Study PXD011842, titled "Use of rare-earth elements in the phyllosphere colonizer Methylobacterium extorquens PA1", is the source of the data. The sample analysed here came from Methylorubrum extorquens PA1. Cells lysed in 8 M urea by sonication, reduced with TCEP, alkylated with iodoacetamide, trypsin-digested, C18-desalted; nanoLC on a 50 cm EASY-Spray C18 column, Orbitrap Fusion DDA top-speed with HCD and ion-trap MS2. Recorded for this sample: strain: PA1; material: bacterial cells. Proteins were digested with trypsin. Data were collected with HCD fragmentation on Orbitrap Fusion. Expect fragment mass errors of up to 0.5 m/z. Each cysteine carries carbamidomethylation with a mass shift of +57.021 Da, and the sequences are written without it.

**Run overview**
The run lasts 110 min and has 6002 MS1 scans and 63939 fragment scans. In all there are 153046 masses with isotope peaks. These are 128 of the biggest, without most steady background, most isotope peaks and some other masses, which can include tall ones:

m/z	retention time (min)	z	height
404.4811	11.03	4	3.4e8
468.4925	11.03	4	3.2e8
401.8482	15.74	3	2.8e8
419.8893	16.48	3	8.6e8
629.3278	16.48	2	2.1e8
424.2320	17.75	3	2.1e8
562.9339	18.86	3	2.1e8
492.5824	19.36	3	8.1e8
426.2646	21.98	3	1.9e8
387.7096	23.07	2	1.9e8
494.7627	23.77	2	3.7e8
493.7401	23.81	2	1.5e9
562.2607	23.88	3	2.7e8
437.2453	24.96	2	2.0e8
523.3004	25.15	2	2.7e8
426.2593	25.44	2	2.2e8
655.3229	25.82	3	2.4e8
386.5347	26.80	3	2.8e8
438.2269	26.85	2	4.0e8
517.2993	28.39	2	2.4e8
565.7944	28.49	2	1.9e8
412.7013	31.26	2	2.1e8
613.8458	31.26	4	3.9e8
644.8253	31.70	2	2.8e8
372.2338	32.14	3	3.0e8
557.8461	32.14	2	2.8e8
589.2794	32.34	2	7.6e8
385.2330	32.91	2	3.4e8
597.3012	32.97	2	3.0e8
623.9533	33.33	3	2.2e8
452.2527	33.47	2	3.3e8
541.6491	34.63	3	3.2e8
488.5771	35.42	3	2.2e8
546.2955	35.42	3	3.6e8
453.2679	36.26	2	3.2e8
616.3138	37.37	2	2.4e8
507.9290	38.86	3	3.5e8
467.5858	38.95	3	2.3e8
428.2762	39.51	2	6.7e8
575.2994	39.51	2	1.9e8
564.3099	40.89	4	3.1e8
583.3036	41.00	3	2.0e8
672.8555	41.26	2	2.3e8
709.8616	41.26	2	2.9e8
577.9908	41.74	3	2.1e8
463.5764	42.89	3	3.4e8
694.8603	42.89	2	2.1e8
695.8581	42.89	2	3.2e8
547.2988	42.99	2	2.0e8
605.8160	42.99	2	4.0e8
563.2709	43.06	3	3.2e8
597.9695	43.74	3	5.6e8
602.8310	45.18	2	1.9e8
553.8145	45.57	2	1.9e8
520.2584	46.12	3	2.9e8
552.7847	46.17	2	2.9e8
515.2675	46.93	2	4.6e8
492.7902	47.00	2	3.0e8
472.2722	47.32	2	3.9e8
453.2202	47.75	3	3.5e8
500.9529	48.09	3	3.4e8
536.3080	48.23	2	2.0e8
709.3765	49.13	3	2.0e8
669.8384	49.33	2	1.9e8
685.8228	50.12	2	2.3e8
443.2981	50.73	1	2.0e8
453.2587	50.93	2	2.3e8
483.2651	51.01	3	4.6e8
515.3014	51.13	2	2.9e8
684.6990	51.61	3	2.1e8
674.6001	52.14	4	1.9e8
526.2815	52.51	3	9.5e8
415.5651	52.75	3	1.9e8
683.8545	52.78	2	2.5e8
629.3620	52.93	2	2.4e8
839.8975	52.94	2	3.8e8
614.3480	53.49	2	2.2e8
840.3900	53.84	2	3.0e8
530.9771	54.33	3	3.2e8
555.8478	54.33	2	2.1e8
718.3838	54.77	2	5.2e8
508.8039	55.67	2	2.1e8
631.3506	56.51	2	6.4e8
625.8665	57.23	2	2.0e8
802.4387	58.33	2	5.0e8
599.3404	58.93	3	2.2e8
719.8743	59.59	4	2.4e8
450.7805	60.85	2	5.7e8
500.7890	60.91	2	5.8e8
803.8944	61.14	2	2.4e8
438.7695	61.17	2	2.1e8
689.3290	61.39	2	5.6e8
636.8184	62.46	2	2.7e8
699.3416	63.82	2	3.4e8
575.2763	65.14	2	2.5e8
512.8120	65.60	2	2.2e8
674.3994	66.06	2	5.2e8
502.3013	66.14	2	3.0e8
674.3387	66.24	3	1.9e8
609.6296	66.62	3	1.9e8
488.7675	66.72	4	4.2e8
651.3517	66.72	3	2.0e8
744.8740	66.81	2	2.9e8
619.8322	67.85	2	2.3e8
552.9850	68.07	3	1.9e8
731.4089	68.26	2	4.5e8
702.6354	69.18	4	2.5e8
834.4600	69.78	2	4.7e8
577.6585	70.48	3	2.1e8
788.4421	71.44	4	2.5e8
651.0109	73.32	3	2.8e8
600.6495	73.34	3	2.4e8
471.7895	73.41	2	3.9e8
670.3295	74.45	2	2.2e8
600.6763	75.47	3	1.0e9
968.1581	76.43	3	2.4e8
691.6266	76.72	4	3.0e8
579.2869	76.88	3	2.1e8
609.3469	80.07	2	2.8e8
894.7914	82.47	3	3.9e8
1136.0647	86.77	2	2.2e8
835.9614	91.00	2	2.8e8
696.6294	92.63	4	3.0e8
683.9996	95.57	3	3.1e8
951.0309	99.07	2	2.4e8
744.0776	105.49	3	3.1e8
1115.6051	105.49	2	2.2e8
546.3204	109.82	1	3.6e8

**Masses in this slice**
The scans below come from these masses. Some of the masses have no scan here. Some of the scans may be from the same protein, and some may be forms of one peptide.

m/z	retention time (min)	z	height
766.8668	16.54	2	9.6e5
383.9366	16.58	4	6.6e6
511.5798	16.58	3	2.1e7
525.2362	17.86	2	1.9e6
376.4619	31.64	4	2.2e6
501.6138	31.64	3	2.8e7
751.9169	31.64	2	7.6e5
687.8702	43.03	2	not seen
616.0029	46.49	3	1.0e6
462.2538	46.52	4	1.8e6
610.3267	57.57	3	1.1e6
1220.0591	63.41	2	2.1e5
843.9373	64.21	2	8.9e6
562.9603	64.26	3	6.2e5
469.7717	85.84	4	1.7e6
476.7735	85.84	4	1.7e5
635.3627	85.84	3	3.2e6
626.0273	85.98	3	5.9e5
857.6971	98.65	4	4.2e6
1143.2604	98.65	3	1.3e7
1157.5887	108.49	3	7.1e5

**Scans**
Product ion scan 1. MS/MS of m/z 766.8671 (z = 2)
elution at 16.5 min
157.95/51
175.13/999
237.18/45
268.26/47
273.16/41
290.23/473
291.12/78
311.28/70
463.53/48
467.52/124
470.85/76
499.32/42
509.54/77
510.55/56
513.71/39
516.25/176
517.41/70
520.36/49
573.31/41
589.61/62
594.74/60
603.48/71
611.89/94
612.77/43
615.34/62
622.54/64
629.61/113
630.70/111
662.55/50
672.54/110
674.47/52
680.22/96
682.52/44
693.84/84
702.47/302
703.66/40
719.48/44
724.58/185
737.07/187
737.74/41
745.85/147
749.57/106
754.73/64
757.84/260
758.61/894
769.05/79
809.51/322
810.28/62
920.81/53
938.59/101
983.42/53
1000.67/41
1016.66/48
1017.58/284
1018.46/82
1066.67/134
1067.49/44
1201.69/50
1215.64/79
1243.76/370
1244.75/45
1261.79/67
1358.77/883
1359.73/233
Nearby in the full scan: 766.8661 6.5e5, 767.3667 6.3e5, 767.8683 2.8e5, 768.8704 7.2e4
Best match: FYRQEHGVPEDR
Confidence: firm
Protein: Glycerate kinase (KEC54_15440, A0AAX3WA75, Methylorubrum extorquens)
Assignments: 175.13 y1, 1358.77 b11, 290.23 y2, 1243.76 b10, 809.51 y7, 1017.58 b8, 757.84 p-H2O²⁺, 1359.73 b11 M+1, 724.58 b5, 516.25 y4, 1066.67 y9, 467.52 b3, 672.54 y6, 938.59 y8, 680.22 b11²⁺, 611.89 y10²⁺, 1018.46 b8 M+1, 1215.64 a10, 517.41 y4 M+1, 311.28 b2, 615.34 y5, 1244.75 b10 M+1, 1067.49 y9 M+1, 499.32 y4-NH3, 1000.67 b8-NH3

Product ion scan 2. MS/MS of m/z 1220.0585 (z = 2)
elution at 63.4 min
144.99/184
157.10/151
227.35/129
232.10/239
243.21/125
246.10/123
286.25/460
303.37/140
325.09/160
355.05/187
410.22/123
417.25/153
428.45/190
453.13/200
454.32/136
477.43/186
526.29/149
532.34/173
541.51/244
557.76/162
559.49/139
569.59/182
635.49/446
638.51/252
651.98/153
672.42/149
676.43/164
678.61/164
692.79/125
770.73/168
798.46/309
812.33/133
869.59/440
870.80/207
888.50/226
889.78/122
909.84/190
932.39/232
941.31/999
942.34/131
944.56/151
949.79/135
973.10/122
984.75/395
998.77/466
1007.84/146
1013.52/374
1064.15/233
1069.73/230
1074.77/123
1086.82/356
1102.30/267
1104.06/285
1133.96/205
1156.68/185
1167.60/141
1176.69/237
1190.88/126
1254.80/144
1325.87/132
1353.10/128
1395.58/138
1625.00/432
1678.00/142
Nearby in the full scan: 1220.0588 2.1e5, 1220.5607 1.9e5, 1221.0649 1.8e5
Best match: TALEGSPCPSDAALAEAYGTSSAGR
Confidence: firm
Protein: ATP-binding protein (KEC54_18910, A0AAX3WAJ5, Methylorubrum extorquens)
Assignments: 941.31 y19²⁺, 998.77 y10, 286.25 b3, 635.49 y7, 869.59 y9, 984.75 y20²⁺, 798.46 y8, 638.51 b7-H2O, 541.51 b6-H2O, 232.10 y2, 1069.73 y11, 477.43 y5, 303.37 y3, 559.49 b6

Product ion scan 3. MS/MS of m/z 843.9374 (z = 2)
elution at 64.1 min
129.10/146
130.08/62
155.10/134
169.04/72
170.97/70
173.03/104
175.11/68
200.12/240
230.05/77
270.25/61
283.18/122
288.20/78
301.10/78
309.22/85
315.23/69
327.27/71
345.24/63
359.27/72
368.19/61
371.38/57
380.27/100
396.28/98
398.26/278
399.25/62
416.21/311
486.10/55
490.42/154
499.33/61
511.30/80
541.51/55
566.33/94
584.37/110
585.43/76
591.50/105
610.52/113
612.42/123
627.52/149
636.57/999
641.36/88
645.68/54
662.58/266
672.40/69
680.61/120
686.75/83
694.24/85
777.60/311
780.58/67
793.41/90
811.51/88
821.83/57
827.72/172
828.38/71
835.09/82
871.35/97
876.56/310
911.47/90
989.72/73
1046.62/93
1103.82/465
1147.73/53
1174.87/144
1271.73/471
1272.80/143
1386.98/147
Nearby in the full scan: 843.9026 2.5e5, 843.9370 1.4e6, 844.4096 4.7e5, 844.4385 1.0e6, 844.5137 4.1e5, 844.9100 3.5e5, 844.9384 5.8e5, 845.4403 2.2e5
Best match: GAATDPAGGLVDATTLTR
Confidence: firm
Protein: a variant or close relative of Glycerate kinase (KEC54_15440, A0AAX3WA75, Methylorubrum extorquens)
Assignments: 636.57 y13²⁺, 1271.73 y13, 1103.82 y11, 777.60 y7, 416.21 b5, 876.56 y8, 398.26 b5-H2O, 662.58 y6, 200.12 b3, 490.42 y4, 627.52 y13-H2O²⁺, 1386.98 y14, 129.10 b2, 1174.87 y12, 1272.80 y13 M+1, 283.18 b4-H2O, 584.37 b7, 591.50 y5, 566.33 b7-H2O, 1046.62 y10, 793.41 b10-H2O, 641.36 b8, 811.51 b10, 694.24 y14²⁺, 835.09 p-H2O²⁺, 301.10 b4, 989.72 y9, 175.11 y1, 399.25 b5-H2O M+1, 371.38 y3-H2O

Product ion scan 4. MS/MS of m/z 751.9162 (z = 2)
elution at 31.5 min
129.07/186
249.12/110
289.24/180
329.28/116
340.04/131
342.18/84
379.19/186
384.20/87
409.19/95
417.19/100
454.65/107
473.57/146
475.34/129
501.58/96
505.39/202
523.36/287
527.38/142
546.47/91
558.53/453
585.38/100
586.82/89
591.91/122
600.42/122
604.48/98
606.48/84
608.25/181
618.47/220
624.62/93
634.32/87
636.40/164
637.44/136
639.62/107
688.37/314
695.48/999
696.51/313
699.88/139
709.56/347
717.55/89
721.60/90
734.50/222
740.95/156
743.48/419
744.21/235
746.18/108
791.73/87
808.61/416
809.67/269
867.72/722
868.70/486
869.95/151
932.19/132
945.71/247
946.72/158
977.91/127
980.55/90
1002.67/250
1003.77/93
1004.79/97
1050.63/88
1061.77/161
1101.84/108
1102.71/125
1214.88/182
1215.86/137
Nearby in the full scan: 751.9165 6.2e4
Best match: KCLVGHLPAPTPGR
Confidence: firm
Protein: Glycerate kinase (KEC54_15440, A0AAX3WA75, Methylorubrum extorquens)
Assignments: 695.48 y7 or b6, 558.53 b5, 808.61 y8, 809.67 y8 M+1, 1002.67 y10, 945.71 y9, 1214.88 y12, 608.25 y12²⁺, 289.24 b2, 946.72 y9 M+1, 473.57 y9²⁺, 527.38 y5, 1215.86 y12 M+1, 329.28 y3, 1101.84 y11, 1003.77 y10 M+1

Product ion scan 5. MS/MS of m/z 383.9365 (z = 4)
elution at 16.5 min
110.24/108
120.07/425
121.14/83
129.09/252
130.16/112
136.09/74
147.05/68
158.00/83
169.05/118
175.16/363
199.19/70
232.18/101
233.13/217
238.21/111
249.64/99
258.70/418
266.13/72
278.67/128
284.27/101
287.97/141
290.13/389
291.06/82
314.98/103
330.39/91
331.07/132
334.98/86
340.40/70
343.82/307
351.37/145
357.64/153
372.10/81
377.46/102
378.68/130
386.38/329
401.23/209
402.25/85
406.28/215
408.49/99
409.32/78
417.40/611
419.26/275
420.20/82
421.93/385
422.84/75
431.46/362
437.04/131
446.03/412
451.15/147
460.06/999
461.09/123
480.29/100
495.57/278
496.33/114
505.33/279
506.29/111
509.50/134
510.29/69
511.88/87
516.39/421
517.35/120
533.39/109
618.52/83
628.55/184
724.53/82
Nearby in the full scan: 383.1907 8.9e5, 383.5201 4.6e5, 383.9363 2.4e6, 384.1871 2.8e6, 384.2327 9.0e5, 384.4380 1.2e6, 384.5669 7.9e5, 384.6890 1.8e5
Same neutral mass as scan 1, in a different charge state and at about the same time. The peaks in common include that scan's b5, y1, y2 and y4.
Best match: FYRQEHGVPEDR
Confidence: firm
Protein: Glycerate kinase (KEC54_15440, A0AAX3WA75, Methylorubrum extorquens)
Assignments: 460.06 b7²⁺, 120.07 imm F, 516.39 y4, 258.70 y4²⁺, 290.13 y2, 175.16 y1, 431.46 b6²⁺, 419.26 y3, 401.23 y3-H2O, 509.50 b8²⁺, 517.35 y4 M+1, 110.24 imm H, 420.20 y3 M+1, 724.53 b5, 136.09 imm Y

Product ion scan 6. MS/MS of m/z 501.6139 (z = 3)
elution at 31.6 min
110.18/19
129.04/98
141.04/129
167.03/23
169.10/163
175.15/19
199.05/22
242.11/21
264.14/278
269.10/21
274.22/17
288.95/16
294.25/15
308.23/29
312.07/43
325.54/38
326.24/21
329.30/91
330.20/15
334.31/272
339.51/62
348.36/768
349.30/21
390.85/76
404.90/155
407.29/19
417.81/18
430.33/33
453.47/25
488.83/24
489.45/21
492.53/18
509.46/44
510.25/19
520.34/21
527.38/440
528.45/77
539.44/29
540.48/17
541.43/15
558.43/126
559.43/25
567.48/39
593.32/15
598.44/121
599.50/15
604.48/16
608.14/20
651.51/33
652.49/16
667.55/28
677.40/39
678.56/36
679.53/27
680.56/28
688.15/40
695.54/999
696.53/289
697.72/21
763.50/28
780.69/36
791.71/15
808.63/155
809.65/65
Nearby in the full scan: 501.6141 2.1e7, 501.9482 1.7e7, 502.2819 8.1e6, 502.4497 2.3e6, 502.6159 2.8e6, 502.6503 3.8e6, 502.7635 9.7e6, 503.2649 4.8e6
The same neutral mass as scan 4, at another charge and at about the same time. The peaks in common include that scan's b5, y3 and y5.
Best match: KCLVGHLPAPTPGR
Confidence: firm
Protein: Glycerate kinase (KEC54_15440, A0AAX3WA75, Methylorubrum extorquens)
Assignments: 695.54 y7, 348.36 y7²⁺ or b6²⁺, 527.38 y5, 696.53 y7 M+1, 404.90 y8²⁺ or b7²⁺, 808.63 y8 or b7, 558.43 b5, 598.44 y6, 329.30 y3, 509.46 y5-H2O, 688.15 y13²⁺, 430.33 y4, 559.43 b5 M+1, 488.83 b9²⁺, 599.50 y6 M+1

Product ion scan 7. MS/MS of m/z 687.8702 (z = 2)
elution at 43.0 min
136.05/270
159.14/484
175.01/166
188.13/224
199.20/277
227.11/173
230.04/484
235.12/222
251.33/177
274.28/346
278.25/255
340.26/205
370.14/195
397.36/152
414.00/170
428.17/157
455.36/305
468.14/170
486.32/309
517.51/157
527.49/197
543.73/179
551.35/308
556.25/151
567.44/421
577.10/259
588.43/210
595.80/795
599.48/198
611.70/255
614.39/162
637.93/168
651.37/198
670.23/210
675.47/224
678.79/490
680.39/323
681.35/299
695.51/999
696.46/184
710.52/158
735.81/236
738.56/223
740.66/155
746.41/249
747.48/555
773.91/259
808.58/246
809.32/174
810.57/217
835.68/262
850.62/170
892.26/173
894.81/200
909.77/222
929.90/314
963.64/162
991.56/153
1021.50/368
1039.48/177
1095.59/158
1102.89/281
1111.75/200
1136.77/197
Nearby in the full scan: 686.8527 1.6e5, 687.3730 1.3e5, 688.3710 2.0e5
Best match: CLVGHLPAPTPGR
Confidence: good
Protein: Glycerate kinase (KEC54_15440, A0AAX3WA75, Methylorubrum extorquens)
Assignments: 695.51 y7, 678.79 p-H2O²⁺, 567.44 b5, 274.28 b2, 680.39 b6, 551.35 y11²⁺, 808.58 y8, 527.49 y5, 696.46 y7 M+1, 175.01 y1

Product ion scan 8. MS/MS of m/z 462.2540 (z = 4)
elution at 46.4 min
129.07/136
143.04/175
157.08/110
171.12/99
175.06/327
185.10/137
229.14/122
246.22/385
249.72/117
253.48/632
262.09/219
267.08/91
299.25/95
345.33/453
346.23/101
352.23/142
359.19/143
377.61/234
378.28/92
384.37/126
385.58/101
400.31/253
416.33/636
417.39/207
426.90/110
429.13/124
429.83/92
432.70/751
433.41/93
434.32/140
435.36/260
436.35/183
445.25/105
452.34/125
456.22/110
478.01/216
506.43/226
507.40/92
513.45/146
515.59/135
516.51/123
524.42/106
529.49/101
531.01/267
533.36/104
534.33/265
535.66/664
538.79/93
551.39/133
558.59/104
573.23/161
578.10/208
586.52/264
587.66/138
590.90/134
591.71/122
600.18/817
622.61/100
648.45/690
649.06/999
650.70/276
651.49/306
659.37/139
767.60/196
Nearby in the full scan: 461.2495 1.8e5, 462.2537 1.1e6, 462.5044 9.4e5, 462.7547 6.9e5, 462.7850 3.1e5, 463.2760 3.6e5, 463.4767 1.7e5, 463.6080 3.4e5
Best match: QEHGVPEDRIVGLAVAR
Confidence: firm
Protein: Glycerate kinase (KEC54_15440, A0AAX3WA75, Methylorubrum extorquens)
Assignments: 600.18 y11²⁺, 432.70 y12³⁺, 648.45 y12²⁺ or b6, 535.66 y10²⁺, 416.33 y4, 345.33 y3, 246.22 y2, 175.06 y1, 586.52 y6, 417.39 y4 M+1, 659.37 b12²⁺, 551.39 b5, 452.34 b4, 533.36 b5-H2O, 529.49 y5

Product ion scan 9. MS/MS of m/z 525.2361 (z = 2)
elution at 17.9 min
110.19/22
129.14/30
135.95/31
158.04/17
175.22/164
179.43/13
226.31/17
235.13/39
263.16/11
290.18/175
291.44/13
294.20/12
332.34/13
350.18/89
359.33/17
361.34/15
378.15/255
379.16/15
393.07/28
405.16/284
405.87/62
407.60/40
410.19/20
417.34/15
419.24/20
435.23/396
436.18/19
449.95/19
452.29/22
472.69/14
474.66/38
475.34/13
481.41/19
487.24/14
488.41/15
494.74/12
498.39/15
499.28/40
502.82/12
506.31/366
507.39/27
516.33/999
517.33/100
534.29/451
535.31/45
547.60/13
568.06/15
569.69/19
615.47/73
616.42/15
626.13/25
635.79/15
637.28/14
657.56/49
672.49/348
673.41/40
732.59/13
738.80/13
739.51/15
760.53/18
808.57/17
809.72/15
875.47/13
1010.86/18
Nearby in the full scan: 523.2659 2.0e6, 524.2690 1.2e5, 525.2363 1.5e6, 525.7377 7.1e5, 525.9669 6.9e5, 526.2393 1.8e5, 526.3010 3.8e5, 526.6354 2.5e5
Compared with scan 5, this peptide measures about 483.26 Da lighter. Recurring here: scan 5's y1, y2 and y3.
Best match: [-17.0265]-QEHGVPEDR
Confidence: firm
Protein: Glycerate kinase (KEC54_15440, A0AAX3WA75, Methylorubrum extorquens)
Assignments: 534.29 b5, 435.23 b4, 506.31 a5, 672.49 y6, 405.16 y7²⁺, 378.15 b3, 290.18 y2, 175.22 y1, 350.18 a3, 615.47 y5, 535.31 b5 M+1, 499.28 y4-NH3, 673.41 y6 M+1, 110.19 imm H, 419.24 y3, 436.18 b4 M+1, 379.16 b3 M+1, 616.42 y5 M+1

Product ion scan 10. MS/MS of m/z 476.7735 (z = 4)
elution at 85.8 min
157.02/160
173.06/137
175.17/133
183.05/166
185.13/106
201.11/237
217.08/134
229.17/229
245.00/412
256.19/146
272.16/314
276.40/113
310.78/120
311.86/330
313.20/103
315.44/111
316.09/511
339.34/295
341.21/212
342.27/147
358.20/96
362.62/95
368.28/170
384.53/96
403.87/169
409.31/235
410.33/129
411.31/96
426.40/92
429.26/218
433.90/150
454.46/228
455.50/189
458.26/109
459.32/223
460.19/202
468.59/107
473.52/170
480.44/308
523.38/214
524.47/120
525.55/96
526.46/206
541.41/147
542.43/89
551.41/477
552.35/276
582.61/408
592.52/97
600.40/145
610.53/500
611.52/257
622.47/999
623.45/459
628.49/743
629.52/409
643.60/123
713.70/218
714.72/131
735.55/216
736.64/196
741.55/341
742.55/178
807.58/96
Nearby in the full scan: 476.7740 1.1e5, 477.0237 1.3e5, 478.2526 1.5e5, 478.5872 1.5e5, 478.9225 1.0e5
Best match: RALLSSILDEAIAAAHPR
Confidence: firm
Protein: Glycerate kinase (KEC54_15440, A0AAX3WA75, Methylorubrum extorquens)
Assignments: 622.47 y6, 628.49 b6, 551.41 y5, 623.45 y6 M+1, 582.61 y11²⁺, 741.55 b7, 311.86 y6²⁺, 272.16 y2, 480.44 y4, 409.31 y3, 454.46 b4, 735.55 y7, 742.55 b7 M+1, 541.41 b5, 175.17 y1, 276.40 y5²⁺, 468.59 y9²⁺, 426.40 a4 or y12³⁺

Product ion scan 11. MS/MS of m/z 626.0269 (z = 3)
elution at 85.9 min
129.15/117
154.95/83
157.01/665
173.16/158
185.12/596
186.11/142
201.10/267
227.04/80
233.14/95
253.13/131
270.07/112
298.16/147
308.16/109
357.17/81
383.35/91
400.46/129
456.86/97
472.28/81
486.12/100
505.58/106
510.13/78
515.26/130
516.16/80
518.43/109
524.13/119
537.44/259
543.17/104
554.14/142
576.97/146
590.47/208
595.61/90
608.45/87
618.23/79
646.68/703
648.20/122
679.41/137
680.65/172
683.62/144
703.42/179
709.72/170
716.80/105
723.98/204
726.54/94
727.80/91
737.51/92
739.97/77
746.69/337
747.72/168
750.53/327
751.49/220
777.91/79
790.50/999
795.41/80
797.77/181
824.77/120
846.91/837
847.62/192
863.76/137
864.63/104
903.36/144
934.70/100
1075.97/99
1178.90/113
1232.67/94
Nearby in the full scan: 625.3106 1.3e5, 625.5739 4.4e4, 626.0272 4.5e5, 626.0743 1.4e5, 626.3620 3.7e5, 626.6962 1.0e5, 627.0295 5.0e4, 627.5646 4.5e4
Best match: ALLSSILDEAIAAAHPRK
Confidence: firm
Protein: Glycerate kinase (KEC54_15440, A0AAX3WA75, Methylorubrum extorquens)
Assignments: 846.91 y16²⁺, 646.68 y12²⁺, 157.01 a2, 185.12 b2, 746.69 y14²⁺, 750.53 y7, 537.44 y4, 298.16 b3, 903.36 y17²⁺, 863.76 y8, 679.41 y6, 400.46 y3, 129.15 y1-H2O, 934.70 y9, 383.35 y3-NH3, 608.45 y5, 472.28 b5, 795.41 b8-H2O

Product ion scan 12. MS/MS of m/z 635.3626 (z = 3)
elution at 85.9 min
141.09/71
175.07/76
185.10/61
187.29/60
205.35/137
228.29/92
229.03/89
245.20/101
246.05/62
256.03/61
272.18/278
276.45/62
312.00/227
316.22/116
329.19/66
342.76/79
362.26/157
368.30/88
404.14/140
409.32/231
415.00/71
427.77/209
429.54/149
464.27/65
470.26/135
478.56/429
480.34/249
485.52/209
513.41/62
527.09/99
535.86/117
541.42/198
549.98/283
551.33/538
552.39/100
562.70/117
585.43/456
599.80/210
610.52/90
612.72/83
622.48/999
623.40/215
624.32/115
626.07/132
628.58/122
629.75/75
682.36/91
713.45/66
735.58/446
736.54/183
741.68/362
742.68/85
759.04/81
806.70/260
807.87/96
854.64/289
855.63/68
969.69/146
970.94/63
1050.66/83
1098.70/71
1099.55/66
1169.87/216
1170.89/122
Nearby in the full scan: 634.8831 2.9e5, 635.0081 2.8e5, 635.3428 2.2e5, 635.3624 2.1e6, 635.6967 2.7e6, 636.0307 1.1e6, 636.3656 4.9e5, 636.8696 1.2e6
Same neutral mass as scan 10, at another charge and at about the same time. The peaks in common include that scan's y2, y3, y4, y5, y5²⁺, y6, y6²⁺ and y7.
Best match: RALLSSILDEAIAAAHPR
Confidence: firm
Protein: Glycerate kinase (KEC54_15440, A0AAX3WA75, Methylorubrum extorquens)
Assignments: 622.48 y6, 551.33 y5, 585.43 b11²⁺, 735.58 y7, 741.68 b7, 854.64 b8, 549.98 b10²⁺, 272.18 y2, 806.70 y8, 480.34 y4, 409.32 y3, 312.00 y6²⁺, 1169.87 b11, 623.40 y6 M+1, 485.52 b9²⁺, 541.42 b5, 736.54 y7 M+1, 969.69 b9, 205.35 y3²⁺, 1170.89 b11 M+1, 628.58 b6, 552.39 y5 M+1, 807.87 y8 M+1, 228.29 b2, 682.36 y13²⁺, 610.52 b6-H2O, 368.30 y7²⁺, 742.68 b7 M+1, 1050.66 y10, 175.07 y1, 1098.70 b10, 855.63 b8 M+1, 513.41 a5, 276.45 y5²⁺

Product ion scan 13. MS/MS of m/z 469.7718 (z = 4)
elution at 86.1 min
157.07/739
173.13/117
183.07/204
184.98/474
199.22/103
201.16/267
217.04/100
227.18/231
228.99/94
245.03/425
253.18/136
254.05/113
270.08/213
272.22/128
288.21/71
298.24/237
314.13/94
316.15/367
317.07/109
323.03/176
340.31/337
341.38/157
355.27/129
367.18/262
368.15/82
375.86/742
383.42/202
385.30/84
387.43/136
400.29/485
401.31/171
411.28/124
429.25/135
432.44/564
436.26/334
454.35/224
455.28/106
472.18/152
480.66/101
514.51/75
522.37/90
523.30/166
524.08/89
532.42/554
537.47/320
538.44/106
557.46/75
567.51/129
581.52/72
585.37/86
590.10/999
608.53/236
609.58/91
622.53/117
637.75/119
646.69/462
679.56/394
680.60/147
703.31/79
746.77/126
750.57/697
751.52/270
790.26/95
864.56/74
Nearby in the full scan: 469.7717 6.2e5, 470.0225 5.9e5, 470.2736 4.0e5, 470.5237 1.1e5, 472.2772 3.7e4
Same neutral mass as scan 11, at another charge and at about the same time. Recurring here: that scan's b3, y3, y4, y5, y6, y7, y12²⁺ and y14²⁺.
Best match: ALLSSILDEAIAAAHPRK
Confidence: firm
Protein: Glycerate kinase (KEC54_15440, A0AAX3WA75, Methylorubrum extorquens)
Assignments: 590.10 y11²⁺, 375.86 y7²⁺, 157.07 a2, 750.57 y7, 432.44 y8²⁺, 532.42 y10²⁺, 400.29 y3, 646.69 y12²⁺, 679.56 y6, 340.31 y6²⁺, 537.47 y4, 751.52 y7 M+1, 298.24 b3, 608.53 y5, 454.35 b5-H2O, 401.31 y3 M+1, 472.18 b9²⁺ or b5, 680.60 y6 M+1, 567.51 b6-H2O, 746.77 y14²⁺, 538.44 y4 M+1, 790.26 y15²⁺, 609.58 y5 M+1, 585.37 b6, 385.30 b4, 703.31 y13²⁺, 557.46 a6

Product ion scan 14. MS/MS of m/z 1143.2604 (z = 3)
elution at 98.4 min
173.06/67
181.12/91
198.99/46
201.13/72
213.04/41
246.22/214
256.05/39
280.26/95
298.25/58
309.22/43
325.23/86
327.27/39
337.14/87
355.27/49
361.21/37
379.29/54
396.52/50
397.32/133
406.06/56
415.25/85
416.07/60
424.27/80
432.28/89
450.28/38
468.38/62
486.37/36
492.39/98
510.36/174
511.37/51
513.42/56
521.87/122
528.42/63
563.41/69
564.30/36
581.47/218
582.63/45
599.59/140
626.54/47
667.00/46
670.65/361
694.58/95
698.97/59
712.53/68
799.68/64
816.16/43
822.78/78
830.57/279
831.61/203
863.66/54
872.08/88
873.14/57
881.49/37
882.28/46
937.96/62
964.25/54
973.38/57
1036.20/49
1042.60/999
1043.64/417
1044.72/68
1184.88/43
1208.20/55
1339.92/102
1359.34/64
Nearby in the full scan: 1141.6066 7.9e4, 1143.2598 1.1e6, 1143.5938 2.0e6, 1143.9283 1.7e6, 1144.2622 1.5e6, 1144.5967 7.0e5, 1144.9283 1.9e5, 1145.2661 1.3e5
Best match: SILTLAISDVPHDDPSVIASGPTVPDPSTLADAR
Confidence: firm
Protein: a variant or close relative of Glycerate kinase (KEC54_15440, A0AAX3WA75, Methylorubrum extorquens)
Assignments: 1042.60 y10, 1043.64 y10 M+1, 670.65 y13²⁺, 830.57 y8, 581.47 b6-H2O, 246.22 y2, 510.36 b5-H2O, 599.59 b6, 397.32 b4-H2O, 521.87 y10²⁺, 694.58 b7-H2O, 181.12 y3²⁺, 432.28 y4, 872.08 b17-H2O²⁺, 415.25 b4 or y4-NH3, 201.13 b2, 712.53 b7, 799.68 b8, 528.42 b5, 698.97 y14²⁺, 973.38 b19²⁺, 1208.20 y24²⁺, 511.37 b5-H2O M+1, 582.63 b6-H2O M+1, 361.21 y3

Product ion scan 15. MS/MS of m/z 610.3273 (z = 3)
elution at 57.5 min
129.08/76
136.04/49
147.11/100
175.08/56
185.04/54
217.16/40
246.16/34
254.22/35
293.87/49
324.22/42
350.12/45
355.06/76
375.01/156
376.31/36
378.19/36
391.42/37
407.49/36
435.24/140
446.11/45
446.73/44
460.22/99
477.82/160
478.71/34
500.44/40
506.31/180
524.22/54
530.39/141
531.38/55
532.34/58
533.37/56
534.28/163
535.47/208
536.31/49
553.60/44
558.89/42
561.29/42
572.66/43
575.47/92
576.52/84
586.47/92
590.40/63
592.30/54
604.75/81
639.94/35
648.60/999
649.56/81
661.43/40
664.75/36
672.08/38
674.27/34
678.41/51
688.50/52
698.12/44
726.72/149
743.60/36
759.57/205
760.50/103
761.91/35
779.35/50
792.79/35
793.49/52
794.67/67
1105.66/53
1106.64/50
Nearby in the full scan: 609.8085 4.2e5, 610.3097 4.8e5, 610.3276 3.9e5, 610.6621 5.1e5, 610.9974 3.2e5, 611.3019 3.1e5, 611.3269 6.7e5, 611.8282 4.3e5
Relative to scan 8, the neutral mass is about 17.03 Da lighter. Recurring here: scan 8's y1, y2, y6 and y10²⁺. Shifted by that mass: scan 8's b4 to 435.24, b5 to 534.28.
Best match: [-17.0265]-QEHGVPEDRIVGLAVAR
Confidence: firm
Protein: Glycerate kinase (KEC54_15440, A0AAX3WA75, Methylorubrum extorquens)
Assignments: 648.60 y12²⁺, 535.47 y10²⁺, 506.31 a5, 534.28 b5, 477.82 y9²⁺, 726.72 y14²⁺, 530.39 y15³⁺, 435.24 b4, 586.47 y6, 604.75 p-H2O³⁺, 175.08 y1, 350.12 a3, 698.12 y13²⁺, 378.19 b3, 246.16 y2

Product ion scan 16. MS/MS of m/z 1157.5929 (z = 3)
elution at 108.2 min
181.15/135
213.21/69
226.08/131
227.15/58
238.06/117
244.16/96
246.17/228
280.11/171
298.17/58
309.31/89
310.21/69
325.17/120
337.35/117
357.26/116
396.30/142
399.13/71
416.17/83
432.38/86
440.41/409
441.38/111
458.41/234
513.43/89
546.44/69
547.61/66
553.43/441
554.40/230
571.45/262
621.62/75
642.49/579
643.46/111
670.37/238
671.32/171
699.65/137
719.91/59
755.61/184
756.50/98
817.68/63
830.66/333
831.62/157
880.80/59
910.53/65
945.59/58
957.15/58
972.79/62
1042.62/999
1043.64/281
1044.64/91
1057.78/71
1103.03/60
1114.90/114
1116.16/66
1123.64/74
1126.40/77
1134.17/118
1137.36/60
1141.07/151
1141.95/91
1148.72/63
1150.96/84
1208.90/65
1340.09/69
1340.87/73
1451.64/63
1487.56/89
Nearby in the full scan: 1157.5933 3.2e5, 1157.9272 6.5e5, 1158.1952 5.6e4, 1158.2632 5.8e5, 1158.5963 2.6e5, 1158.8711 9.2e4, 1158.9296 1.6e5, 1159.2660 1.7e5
Best match: [+43.0058]-SILTLAISDVPHDDPSVIASGPTVPDPSTLADAR
Confidence: tentative
Protein: a variant or close relative of Glycerate kinase (KEC54_15440, A0AAX3WA75, Methylorubrum extorquens), if the peptide is right
Assignments: 1042.62 y10, 642.49 b6, 553.43 b5-H2O, 440.41 b4-H2O, 830.66 y8, 1043.64 y10 M+1, 571.45 b5, 670.37 y13²⁺, 458.41 b4, 246.17 y2, 755.61 b7, 831.62 y8 M+1, 181.15 y3²⁺, 357.26 b3, 643.46 b6 M+1, 441.38 b4-H2O M+1, 756.50 b7 M+1, 244.16 b2, 432.38 y4, 1123.64 y11-H2O, 1057.78 b21-H2O²⁺, 945.59 y9

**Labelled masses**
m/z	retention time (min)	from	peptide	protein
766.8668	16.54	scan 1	FYRQEHGVPEDR	Glycerate kinase (A0AAX3WA75)
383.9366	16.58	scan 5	FYRQEHGVPEDR	Glycerate kinase (A0AAX3WA75)
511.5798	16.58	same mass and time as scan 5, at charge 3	FYRQEHGVPEDR	Glycerate kinase (A0AAX3WA75)
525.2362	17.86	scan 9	[-17.0265]-QEHGVPEDR	Glycerate kinase (A0AAX3WA75)
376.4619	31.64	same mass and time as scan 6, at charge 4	KCLVGHLPAPTPGR	Glycerate kinase (A0AAX3WA75)
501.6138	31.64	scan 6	KCLVGHLPAPTPGR	Glycerate kinase (A0AAX3WA75)
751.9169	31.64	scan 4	KCLVGHLPAPTPGR	Glycerate kinase (A0AAX3WA75)
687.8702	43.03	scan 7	CLVGHLPAPTPGR	Glycerate kinase (A0AAX3WA75)
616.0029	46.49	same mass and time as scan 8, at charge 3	QEHGVPEDRIVGLAVAR	Glycerate kinase (A0AAX3WA75)
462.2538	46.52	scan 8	QEHGVPEDRIVGLAVAR	Glycerate kinase (A0AAX3WA75)
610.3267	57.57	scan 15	[-17.0265]-QEHGVPEDRIVGLAVAR	Glycerate kinase (A0AAX3WA75)
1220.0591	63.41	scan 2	TALEGSPCPSDAALAEAYGTSSAGR	ATP-binding protein (A0AAX3WAJ5)
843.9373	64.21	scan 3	GAATDPAGGLVDATTLTR	a variant or close relative of Glycerate kinase (A0AAX3WA75)
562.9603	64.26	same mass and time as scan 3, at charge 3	GAATDPAGGLVDATTLTR	a variant or close relative of Glycerate kinase (A0AAX3WA75)
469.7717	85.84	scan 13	ALLSSILDEAIAAAHPRK	Glycerate kinase (A0AAX3WA75)
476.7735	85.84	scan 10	RALLSSILDEAIAAAHPR	Glycerate kinase (A0AAX3WA75)
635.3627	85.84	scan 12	RALLSSILDEAIAAAHPR	Glycerate kinase (A0AAX3WA75)
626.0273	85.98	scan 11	ALLSSILDEAIAAAHPRK	Glycerate kinase (A0AAX3WA75)
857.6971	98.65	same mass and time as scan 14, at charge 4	SILTLAISDVPHDDPSVIASGPTVPDPSTLADAR	a variant or close relative of Glycerate kinase (A0AAX3WA75)
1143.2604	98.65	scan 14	SILTLAISDVPHDDPSVIASGPTVPDPSTLADAR	a variant or close relative of Glycerate kinase (A0AAX3WA75)
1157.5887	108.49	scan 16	[+43.0058]-SILTLAISDVPHDDPSVIASGPTVPDPSTLADAR (only a guess)	a variant or close relative of Glycerate kinase (A0AAX3WA75), if the peptide is right

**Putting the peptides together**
- Scans 1, 3, 4, 5, 6, 7, 8, 9, 10, 11, 12, 13, 14 and 15: 9 peptides of Glycerate kinase (KEC54_15440, A0AAX3WA75, Methylorubrum extorquens) or of its close relatives. Scan 16 may belong here too.